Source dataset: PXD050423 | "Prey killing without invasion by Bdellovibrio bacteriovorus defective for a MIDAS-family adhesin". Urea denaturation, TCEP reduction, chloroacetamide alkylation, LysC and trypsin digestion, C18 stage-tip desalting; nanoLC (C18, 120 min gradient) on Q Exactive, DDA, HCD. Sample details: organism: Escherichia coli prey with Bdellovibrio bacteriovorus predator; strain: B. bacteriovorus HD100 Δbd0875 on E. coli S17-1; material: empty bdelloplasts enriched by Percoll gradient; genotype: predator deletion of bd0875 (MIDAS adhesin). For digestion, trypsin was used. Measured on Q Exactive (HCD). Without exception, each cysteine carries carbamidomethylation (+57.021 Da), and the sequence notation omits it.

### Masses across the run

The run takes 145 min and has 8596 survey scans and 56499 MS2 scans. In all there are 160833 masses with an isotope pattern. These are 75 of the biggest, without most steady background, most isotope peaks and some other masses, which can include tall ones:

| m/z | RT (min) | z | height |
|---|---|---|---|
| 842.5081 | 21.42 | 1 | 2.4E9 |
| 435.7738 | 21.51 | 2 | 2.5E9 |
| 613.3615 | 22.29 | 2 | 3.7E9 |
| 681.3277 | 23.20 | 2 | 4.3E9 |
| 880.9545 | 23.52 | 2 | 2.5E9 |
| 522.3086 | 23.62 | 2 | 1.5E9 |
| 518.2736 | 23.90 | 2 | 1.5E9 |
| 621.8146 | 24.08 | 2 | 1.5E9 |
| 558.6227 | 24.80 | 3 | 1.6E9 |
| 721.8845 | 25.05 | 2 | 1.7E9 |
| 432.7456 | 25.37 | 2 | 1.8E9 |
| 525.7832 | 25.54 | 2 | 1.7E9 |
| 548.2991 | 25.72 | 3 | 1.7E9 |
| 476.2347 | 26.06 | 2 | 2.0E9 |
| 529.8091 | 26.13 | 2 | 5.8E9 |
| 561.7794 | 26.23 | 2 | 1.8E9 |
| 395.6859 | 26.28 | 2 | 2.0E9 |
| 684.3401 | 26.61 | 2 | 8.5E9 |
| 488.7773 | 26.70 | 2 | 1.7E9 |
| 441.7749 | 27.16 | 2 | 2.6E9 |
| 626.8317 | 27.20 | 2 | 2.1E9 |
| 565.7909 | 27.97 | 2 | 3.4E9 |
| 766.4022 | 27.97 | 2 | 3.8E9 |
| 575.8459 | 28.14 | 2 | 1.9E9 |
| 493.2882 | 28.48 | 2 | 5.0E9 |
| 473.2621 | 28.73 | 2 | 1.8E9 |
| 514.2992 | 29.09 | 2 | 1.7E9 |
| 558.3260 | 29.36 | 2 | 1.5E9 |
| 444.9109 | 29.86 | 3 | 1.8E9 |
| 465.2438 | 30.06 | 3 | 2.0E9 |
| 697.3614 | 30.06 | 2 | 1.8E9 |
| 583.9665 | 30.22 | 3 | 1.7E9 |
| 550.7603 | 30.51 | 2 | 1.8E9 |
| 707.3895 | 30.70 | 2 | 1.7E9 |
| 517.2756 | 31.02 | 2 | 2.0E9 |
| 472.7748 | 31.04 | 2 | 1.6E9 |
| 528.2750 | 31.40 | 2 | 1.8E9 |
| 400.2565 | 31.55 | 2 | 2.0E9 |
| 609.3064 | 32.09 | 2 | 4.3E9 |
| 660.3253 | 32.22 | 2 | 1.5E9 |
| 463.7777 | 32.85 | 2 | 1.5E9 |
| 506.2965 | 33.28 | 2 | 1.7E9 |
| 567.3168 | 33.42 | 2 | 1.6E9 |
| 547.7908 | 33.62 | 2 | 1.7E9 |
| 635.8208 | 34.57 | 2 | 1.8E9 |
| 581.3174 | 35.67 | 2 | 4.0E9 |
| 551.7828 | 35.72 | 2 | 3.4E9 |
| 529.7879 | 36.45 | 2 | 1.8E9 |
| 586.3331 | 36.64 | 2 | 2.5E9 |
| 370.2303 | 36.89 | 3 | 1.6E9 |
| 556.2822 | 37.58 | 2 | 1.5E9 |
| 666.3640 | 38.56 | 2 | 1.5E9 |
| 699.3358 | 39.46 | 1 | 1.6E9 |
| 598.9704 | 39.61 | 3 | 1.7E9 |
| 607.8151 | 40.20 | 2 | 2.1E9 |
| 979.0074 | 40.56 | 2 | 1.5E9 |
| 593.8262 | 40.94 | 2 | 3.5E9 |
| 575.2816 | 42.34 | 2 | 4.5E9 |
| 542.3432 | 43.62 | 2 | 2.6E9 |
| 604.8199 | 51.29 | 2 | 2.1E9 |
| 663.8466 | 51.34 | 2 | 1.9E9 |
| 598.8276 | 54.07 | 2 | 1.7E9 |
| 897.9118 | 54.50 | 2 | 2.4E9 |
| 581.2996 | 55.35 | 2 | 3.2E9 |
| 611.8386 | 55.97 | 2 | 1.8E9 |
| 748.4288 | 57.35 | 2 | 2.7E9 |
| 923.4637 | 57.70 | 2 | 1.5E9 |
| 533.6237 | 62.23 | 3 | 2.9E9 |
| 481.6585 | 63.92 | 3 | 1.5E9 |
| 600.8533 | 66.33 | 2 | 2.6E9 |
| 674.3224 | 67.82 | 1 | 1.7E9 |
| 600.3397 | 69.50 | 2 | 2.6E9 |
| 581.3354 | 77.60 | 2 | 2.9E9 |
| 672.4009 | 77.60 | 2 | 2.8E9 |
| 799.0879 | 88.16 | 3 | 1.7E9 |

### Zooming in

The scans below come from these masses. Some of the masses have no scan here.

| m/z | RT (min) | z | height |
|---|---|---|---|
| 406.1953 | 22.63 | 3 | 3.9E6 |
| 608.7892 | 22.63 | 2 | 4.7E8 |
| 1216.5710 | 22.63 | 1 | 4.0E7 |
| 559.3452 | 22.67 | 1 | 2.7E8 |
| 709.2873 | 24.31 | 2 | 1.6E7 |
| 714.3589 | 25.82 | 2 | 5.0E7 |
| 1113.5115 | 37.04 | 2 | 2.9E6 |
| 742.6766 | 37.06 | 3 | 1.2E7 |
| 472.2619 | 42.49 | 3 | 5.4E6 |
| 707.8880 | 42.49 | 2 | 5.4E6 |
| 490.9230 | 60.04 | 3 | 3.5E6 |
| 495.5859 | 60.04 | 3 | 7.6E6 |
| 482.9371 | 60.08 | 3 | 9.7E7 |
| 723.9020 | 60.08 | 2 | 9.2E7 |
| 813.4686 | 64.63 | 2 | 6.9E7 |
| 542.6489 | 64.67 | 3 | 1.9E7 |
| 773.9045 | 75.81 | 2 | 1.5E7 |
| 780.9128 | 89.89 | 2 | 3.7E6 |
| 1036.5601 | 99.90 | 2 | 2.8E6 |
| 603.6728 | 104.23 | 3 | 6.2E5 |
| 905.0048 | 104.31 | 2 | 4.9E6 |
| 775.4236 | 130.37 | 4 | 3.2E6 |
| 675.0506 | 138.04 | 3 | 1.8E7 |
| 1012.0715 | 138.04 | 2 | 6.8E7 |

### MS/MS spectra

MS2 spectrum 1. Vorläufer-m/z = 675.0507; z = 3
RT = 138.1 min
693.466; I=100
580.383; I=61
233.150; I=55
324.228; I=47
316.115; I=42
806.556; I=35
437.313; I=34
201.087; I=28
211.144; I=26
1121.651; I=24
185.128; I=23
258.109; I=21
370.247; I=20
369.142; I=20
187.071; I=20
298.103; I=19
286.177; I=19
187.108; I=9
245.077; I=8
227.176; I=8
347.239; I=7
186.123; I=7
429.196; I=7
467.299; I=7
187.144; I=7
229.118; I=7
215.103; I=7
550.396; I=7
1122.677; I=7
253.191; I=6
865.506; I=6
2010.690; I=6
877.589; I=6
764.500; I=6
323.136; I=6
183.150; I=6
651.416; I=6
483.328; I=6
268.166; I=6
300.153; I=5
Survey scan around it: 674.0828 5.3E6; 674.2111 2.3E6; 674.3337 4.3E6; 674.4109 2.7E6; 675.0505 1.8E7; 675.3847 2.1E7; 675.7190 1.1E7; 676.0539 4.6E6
Sequence: AGKPLLIIAEDVEGEALATL
Match probability: 90%
Other possibilities: none in contention
Interpreted peaks: [(233.150, "y2"), (467.299, "b5"), (580.383, "b6"), (693.466, "b7"), (347.239, "b7²⁺"), (806.556, "b8"), (877.589, "b9"), (1121.651, "b11"), (286.177, "y3-H2O"), (183.150, "int. PL-CO"), (185.128, "int. IA"), (186.123, "int. GK"), (187.071, "int. EG"), (187.108, "int. DV-CO"), (201.087, "int. AE"), (211.144, "int. PL"), (215.103, "int. DV"), (227.176, "int. LL"), (229.118, "int. VE"), (245.077, "int. ED"), (258.109, "int. GEA"), (298.103, "int. AED-H2O"), (316.115, "int. AED"), (324.228, "int. PLL"), (429.196, "int. IAED"), (437.313, "int. PLLI"), (550.396, "int. PLLII")]

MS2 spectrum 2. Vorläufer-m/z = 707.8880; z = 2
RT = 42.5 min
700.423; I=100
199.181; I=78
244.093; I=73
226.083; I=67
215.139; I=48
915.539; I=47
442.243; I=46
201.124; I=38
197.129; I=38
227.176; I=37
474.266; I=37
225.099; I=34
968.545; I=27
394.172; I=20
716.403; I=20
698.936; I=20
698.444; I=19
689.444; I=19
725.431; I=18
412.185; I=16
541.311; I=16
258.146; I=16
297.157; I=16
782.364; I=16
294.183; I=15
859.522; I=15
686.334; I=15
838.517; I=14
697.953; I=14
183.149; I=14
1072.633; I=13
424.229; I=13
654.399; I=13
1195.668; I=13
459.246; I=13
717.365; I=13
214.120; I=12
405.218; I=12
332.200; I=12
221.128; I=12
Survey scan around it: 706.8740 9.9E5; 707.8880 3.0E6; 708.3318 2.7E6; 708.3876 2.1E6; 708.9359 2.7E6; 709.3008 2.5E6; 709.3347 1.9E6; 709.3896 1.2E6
Sequence: ENVSFIALVHSAK
Match probability: 99%
Other possibilities: none in contention
Interpreted peaks: [(442.243, "y4"), (541.311, "y5"), (654.399, "y6"), (725.431, "y7"), (838.517, "y8"), (244.093, "b2"), (201.124, "y2-NH3"), (424.229, "y4-H2O"), (226.083, "b2-H2O"), (412.185, "b4-H2O"), (332.200, "int. FIA")]

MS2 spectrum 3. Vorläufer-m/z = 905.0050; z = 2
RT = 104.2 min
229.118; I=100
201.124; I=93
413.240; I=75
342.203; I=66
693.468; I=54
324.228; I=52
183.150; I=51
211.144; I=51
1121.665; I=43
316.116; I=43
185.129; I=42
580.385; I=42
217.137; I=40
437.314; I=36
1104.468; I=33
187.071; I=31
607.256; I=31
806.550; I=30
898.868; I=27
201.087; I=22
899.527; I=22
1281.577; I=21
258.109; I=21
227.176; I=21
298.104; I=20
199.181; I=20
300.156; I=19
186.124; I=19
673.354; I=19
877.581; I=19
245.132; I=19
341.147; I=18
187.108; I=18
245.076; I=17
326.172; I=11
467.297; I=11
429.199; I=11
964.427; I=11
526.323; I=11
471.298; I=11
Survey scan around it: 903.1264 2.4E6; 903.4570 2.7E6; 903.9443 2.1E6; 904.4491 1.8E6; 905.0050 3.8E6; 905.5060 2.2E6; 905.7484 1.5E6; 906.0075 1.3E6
Compared with scan 1, this peptide measures about 214.13 Da lighter. The peaks in common include that scan's b5, b6, b7, b8, b9 and b11.
Sequence: AGKPLLIIAEDVEGEALA
Match probability: 90%
Other possibilities: none in contention
Interpreted peaks: [(467.297, "b5"), (580.385, "b6"), (693.468, "b7"), (806.550, "b8"), (877.581, "b9"), (1121.665, "b11"), (185.129, "y2-H2O")]

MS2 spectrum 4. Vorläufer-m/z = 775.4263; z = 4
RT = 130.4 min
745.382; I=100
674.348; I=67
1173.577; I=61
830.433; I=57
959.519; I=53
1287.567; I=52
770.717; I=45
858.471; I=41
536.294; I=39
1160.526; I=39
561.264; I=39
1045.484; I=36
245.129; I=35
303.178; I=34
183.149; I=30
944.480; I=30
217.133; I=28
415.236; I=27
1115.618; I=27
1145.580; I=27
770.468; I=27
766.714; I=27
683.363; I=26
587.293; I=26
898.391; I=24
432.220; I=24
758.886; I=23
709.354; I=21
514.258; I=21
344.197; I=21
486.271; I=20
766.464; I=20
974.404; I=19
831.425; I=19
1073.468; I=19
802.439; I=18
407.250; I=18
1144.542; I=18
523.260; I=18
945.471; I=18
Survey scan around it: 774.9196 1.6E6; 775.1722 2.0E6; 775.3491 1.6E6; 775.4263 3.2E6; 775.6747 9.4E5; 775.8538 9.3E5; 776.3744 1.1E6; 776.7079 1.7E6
Sequence: RHLEFFNTQPFVAAPILGVTLALEEQR at M+2
Match probability: 99%
Other possibilities: none in contention
Interpreted peaks: [(303.178, "y2"), (432.220, "y3"), (561.264, "y4"), (674.348, "y5"), (745.382, "y6"), (858.471, "y7"), (959.519, "y8"), (1115.618, "y10"), (407.250, "b3"), (536.294, "b4"), (683.363, "b5"), (830.433, "b6"), (944.480, "b7"), (523.260, "b8²⁺"), (1173.577, "b9"), (587.293, "b9²⁺"), (709.354, "b11²⁺"), (758.886, "b12²⁺"), (514.258, "b8-H2O²⁺"), (802.439, "a6"), (1145.580, "a9"), (217.133, "int. PF-CO"), (245.129, "int. PF"), (344.197, "int. PFV"), (415.236, "int. PFVA"), (486.271, "int. PFVAA")]

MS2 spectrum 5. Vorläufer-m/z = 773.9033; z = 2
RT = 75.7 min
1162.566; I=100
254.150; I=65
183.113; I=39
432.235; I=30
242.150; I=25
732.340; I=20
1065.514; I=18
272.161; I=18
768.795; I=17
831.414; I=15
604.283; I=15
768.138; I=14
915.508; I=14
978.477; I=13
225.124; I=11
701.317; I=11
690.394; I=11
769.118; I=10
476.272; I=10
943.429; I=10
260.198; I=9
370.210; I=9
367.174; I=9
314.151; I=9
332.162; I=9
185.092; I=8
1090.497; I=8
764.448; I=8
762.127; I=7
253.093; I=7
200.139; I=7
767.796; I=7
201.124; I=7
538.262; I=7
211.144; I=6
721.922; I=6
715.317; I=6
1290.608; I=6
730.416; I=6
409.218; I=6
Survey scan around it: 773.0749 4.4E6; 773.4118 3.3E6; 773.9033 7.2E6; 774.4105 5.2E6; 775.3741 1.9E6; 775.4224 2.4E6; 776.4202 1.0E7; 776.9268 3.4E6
Sequence: LSALPSFVQGDAWR
Match probability: 99%
Other possibilities: none in contention
Interpreted peaks: [(432.235, "y3"), (604.283, "y5"), (732.340, "y6"), (831.414, "y7"), (978.477, "y8"), (1065.514, "y9"), (1162.566, "y10"), (201.124, "b2"), (272.161, "b3"), (715.317, "y6-NH3"), (183.113, "b2-H2O"), (254.150, "b3-H2O"), (185.092, "int. PS"), (211.144, "int. LP"), (314.151, "int. PSF-H2O"), (332.162, "int. PSF")]

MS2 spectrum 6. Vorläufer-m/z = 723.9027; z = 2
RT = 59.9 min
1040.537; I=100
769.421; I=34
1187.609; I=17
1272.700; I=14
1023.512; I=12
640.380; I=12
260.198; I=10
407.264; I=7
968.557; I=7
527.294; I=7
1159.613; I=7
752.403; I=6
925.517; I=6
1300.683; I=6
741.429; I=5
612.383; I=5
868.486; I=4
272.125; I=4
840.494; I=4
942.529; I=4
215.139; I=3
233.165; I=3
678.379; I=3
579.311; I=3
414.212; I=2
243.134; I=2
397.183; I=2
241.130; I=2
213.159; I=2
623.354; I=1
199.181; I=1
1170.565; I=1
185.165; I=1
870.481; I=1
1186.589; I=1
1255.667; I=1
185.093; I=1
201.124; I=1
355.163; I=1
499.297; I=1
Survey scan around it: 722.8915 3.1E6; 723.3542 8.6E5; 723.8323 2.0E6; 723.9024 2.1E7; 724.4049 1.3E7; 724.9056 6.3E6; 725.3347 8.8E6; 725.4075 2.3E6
Sequence: REQLLEVGDFLK
Match probability: 99%
Other possibilities: none in contention
Interpreted peaks: [(260.198, "y2"), (407.264, "y3"), (579.311, "y5"), (678.379, "y6"), (414.212, "b3"), (527.294, "b4"), (640.380, "b5"), (769.421, "b6"), (868.486, "b7"), (925.517, "b8"), (1040.537, "b9"), (1187.609, "b10"), (1300.683, "b11"), (1272.700, "y11-H2O"), (397.183, "b3-NH3"), (623.354, "b5-NH3"), (752.403, "b6-NH3"), (1023.512, "b9-NH3"), (1170.565, "b10-NH3"), (499.297, "a4"), (612.383, "a5"), (741.429, "a6"), (840.494, "a7"), (1159.613, "a10"), (215.139, "int. LE-CO"), (243.134, "int. LE"), (272.125, "int. VGD")]

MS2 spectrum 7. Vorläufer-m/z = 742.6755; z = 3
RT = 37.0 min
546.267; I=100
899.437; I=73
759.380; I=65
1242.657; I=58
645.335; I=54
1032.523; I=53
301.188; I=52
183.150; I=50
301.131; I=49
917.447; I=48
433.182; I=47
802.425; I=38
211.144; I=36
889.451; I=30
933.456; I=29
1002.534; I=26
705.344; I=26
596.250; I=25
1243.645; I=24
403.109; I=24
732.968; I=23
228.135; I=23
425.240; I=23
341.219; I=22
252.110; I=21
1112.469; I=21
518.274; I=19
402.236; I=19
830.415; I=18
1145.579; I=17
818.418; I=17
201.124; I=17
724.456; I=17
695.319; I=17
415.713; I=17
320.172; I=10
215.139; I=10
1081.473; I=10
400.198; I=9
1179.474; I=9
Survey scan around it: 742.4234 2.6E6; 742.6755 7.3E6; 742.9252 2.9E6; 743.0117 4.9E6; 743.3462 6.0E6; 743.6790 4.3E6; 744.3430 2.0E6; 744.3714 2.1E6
Sequence: RYPEVNASIDGDDVVYHNY
Match probability: 99%
Other possibilities: none in contention
Interpreted peaks: [(433.182, "y3"), (596.250, "y4"), (695.319, "y5"), (1081.473, "y9"), (320.172, "b2"), (546.267, "b4"), (645.335, "b5"), (759.380, "b6"), (830.415, "b7"), (415.713, "b7²⁺"), (917.447, "b8"), (1145.579, "b10"), (1179.474, "y10-NH3"), (400.198, "b3-NH3"), (899.437, "b8-H2O"), (518.274, "a4"), (802.425, "a7"), (889.451, "a8"), (201.124, "int. SI"), (252.110, "int. HN"), (301.131, "int. YH"), (403.109, "int. DGDD")]

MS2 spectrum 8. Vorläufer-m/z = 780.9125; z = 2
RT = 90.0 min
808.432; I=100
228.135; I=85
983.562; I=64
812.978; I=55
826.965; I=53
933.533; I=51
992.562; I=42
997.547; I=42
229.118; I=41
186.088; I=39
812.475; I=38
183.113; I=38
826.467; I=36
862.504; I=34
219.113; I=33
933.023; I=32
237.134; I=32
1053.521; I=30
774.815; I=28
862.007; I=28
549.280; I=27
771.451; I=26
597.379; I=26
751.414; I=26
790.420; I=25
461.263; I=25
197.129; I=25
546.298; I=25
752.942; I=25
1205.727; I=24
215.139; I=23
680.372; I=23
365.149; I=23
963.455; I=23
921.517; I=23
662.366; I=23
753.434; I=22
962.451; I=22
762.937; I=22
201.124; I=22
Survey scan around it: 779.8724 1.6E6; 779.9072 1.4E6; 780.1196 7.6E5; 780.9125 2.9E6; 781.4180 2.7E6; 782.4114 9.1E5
Sequence: VHSAATIAGIAFANAF
Match probability: 90%
Other possibilities: none in contention
Interpreted peaks: [(237.134, "b2"), (680.372, "b7"), (751.414, "b8"), (808.432, "b9"), (921.517, "b10"), (461.263, "b10²⁺"), (992.562, "b11"), (219.113, "y2-H2O"), (549.280, "b6-H2O"), (662.366, "b7-H2O"), (790.420, "b9-H2O")]

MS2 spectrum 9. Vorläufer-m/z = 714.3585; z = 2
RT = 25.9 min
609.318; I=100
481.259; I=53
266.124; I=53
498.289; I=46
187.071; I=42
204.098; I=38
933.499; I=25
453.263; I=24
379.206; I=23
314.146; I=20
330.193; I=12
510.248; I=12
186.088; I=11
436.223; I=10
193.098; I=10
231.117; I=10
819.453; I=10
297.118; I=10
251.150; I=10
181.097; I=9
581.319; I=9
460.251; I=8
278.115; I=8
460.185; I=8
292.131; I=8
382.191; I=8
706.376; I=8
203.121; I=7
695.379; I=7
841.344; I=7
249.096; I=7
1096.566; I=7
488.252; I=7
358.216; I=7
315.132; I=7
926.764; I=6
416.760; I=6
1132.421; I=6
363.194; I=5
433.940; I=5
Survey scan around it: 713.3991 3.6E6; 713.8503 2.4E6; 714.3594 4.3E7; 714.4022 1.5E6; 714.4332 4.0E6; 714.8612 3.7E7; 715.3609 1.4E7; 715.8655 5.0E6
Sequence: VMIHQPLGGYQGQ
Match probability: 99%
Other possibilities: none in contention
Interpreted peaks: [(204.098, "y2"), (231.117, "b2"), (481.259, "b4"), (609.318, "b5"), (706.376, "b6"), (819.453, "b7"), (933.499, "b9"), (1096.566, "b10"), (186.088, "y2-H2O"), (187.071, "y2-NH3"), (314.146, "y3-H2O"), (315.132, "y3-NH3"), (203.121, "a2"), (453.263, "a4"), (581.319, "a5"), (251.150, "int. IH"), (266.124, "int. HQ"), (278.115, "int. GGY"), (292.131, "int. YQ"), (382.191, "int. MIH"), (488.252, "int. PLGGY"), (510.248, "int. MIHQ")]

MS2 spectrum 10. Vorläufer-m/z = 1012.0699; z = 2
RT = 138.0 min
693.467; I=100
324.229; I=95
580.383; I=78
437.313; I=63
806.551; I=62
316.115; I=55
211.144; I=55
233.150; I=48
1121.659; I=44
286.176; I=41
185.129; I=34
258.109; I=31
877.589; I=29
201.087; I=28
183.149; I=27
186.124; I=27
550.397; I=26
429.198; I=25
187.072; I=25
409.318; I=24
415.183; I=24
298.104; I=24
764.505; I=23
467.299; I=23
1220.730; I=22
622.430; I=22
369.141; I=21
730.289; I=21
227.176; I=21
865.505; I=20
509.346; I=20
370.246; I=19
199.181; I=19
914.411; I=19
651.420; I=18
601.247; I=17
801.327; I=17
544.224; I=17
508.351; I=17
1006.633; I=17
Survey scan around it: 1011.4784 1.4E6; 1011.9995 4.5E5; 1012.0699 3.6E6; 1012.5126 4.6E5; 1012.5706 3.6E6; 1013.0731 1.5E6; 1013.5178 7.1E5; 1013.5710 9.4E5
Same neutral mass as scan 1, at another charge and at about the same time. Recurring here: that scan's b5, b6, b7, b8, b9, b11 and y2.
Sequence: AGKPLLIIAEDVEGEALATL
Match probability: 90%
Other possibilities: none in contention
Interpreted peaks: [(233.150, "y2"), (467.299, "b5"), (580.383, "b6"), (693.467, "b7"), (806.551, "b8"), (877.589, "b9"), (1006.633, "b10"), (1121.659, "b11"), (1220.730, "b12"), (286.176, "y3-H2O"), (258.109, "int. GEA"), (298.104, "int. AED-H2O"), (316.115, "int. AED"), (324.229, "int. PLL"), (415.183, "int. AEDV"), (429.198, "int. IAED"), (437.313, "int. PLLI"), (550.397, "int. PLLII")]

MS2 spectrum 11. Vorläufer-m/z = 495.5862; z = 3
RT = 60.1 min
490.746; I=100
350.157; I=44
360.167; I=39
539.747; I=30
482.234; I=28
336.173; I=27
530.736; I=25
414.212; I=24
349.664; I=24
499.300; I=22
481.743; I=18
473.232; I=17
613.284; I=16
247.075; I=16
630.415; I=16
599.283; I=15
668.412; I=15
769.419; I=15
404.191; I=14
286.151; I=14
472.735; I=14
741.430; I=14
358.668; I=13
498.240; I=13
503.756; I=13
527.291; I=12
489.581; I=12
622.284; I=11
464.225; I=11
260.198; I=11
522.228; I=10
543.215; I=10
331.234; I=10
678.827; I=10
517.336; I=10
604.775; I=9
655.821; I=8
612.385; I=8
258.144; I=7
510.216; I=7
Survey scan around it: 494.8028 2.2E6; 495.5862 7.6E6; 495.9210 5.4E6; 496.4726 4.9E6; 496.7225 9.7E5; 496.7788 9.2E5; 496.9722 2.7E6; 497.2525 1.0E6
Against scan 6, the neutral mass is about 37.95 Da heavier. The peaks in common include scan 6's b3, b4 and y2.
Sequence: REQLLEVGDFLK and a calcium ion in place of two protons (+37.947 Da), position not fixed by the fragments
Match probability: 90%
Other possibilities: none in contention
Interpreted peaks: [(260.198, "y2"), (286.151, "b2"), (414.212, "b3"), (527.291, "b4"), (404.191, "b6²⁺"), (482.234, "b8²⁺"), (539.747, "b9²⁺"), (613.284, "b10²⁺"), (655.821, "y11-H2O²⁺"), (473.232, "b8-H2O²⁺"), (530.736, "b9-H2O²⁺"), (604.775, "b10-NH3²⁺"), (499.300, "a4"), (489.581, "precursor-H2O³⁺"), (522.228, "int. QLLE[+37.9469]")]

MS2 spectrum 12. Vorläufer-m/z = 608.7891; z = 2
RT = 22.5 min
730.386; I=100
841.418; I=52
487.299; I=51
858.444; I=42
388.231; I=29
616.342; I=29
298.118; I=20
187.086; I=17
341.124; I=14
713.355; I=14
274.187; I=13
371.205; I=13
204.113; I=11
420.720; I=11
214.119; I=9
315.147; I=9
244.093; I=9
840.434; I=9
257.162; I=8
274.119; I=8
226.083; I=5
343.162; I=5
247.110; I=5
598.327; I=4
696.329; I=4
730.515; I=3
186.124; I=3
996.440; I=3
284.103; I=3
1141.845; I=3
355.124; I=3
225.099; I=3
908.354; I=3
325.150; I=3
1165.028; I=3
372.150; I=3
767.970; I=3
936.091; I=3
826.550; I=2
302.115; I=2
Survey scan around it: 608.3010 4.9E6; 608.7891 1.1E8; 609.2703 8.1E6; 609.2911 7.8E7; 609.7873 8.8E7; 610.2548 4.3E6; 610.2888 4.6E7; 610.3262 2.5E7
Sequence: GDWQNEVNVR
Match probability: 99%
Other possibilities: none in contention
Interpreted peaks: [(274.187, "y2"), (388.231, "y3"), (487.299, "y4"), (616.342, "y5"), (730.386, "y6"), (858.444, "y7"), (257.162, "y2-NH3"), (371.205, "y3-NH3"), (598.327, "y5-H2O"), (713.355, "y6-NH3"), (840.434, "y7-H2O"), (841.418, "y7-NH3"), (420.720, "y7-H2O²⁺"), (341.124, "b3-H2O"), (186.124, "int. VN-CO"), (214.119, "int. VN"), (226.083, "int. NE-H2O"), (244.093, "int. NE"), (274.119, "int. DW-CO"), (302.115, "int. DW"), (315.147, "int. WQ"), (325.150, "int. NEV-H2O"), (343.162, "int. NEV"), (372.150, "int. QNE")]

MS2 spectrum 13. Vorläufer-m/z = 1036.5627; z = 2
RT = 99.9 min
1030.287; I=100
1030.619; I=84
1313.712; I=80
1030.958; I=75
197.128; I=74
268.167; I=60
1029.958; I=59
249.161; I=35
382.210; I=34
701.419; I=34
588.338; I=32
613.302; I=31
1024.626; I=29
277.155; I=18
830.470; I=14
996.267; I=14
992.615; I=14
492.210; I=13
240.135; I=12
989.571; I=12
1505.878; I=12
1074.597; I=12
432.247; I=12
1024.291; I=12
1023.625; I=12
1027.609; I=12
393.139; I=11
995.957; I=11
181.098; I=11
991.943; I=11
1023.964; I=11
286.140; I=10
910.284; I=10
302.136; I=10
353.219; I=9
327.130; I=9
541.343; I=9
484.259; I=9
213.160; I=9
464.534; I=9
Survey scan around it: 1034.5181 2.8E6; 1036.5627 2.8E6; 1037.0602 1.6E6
Sequence: LYPVANTPAAMLELGVEGVK
Match probability: 90%
Other possibilities: none in contention
Interpreted peaks: [(432.247, "y4"), (588.338, "y6"), (701.419, "y7"), (830.470, "y8"), (1074.597, "y10"), (1313.712, "y13"), (277.155, "b2"), (249.161, "a2"), (240.135, "int. PAA"), (268.167, "int. PVA"), (286.140, "int. GVE"), (382.210, "int. PVAN"), (484.259, "int. PAAML"), (613.302, "int. PAAMLE")]

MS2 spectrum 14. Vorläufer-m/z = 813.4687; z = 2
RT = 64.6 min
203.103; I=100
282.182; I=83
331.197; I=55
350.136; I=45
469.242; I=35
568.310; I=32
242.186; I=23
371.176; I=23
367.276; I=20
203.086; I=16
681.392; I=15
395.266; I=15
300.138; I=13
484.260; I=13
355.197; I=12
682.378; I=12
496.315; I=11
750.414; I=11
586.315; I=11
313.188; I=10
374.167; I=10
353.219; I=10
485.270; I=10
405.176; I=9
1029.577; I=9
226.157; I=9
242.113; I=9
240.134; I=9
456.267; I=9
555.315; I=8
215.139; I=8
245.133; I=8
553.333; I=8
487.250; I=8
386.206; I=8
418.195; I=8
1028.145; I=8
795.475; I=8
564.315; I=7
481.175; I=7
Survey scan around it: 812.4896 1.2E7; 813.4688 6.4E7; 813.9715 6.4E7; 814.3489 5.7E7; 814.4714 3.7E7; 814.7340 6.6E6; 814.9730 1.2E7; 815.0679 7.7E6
Sequence: MAPALLTGNTIVIKPS
Match probability: 85%
Other possibilities: another sequence or form (15%)
Interpreted peaks: [(203.103, "y2"), (331.197, "y3"), (1029.577, "y10"), (203.086, "b2"), (300.138, "b3"), (371.176, "b4"), (484.260, "b5"), (313.188, "y3-H2O"), (456.267, "y9-NH3²⁺"), (240.134, "int. APA"), (282.182, "int. PAL"), (353.219, "int. APAL"), (374.167, "int. TGNT"), (386.206, "int. LTGN"), (395.266, "int. PALL"), (496.315, "int. PALLT"), (553.333, "int. PALLTG")]

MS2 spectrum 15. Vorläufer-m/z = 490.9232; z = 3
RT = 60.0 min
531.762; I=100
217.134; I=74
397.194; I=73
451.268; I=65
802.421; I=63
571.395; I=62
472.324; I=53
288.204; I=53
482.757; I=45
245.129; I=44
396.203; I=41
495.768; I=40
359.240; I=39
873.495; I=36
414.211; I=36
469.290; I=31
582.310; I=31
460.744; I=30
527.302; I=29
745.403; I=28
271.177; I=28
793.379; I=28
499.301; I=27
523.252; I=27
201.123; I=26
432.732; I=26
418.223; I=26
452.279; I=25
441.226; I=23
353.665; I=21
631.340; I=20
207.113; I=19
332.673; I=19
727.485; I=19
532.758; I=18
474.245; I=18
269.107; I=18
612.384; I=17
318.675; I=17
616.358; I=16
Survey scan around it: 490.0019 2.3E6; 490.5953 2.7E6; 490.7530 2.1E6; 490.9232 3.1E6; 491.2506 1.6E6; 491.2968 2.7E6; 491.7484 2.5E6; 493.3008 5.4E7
Sequence: none found

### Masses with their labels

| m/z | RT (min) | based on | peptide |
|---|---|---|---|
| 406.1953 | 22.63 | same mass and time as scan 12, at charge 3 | GDWQNEVNVR |
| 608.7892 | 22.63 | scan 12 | GDWQNEVNVR |
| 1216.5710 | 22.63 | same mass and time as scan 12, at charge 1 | GDWQNEVNVR |
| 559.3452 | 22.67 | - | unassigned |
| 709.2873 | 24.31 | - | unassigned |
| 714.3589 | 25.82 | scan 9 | VMIHQPLGGYQGQ |
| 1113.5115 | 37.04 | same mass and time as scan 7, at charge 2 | RYPEVNASIDGDDVVYHNY |
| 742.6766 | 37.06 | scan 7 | RYPEVNASIDGDDVVYHNY |
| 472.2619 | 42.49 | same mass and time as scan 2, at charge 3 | ENVSFIALVHSAK |
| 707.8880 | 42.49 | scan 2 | ENVSFIALVHSAK |
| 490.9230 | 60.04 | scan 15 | unassigned |
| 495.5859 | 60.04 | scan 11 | REQLLEVGDFLK plus a calcium ion in place of two protons (+37.947 Da), site not determined |
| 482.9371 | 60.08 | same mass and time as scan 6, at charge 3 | REQLLEVGDFLK |
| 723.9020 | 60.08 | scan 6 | REQLLEVGDFLK |
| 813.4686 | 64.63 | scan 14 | MAPALLTGNTIVIKPS |
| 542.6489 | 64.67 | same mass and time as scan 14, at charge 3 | MAPALLTGNTIVIKPS |
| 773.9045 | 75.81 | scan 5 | LSALPSFVQGDAWR |
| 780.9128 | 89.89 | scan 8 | VHSAATIAGIAFANAF |
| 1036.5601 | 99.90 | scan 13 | LYPVANTPAAMLELGVEGVK |
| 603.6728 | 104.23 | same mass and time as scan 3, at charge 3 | AGKPLLIIAEDVEGEALA |
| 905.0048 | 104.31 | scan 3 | AGKPLLIIAEDVEGEALA |
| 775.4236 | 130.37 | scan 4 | RHLEFFNTQPFVAAPILGVTLALEEQR at M+2 |
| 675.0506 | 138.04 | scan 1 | AGKPLLIIAEDVEGEALATL |
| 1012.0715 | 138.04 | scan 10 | AGKPLLIIAEDVEGEALATL |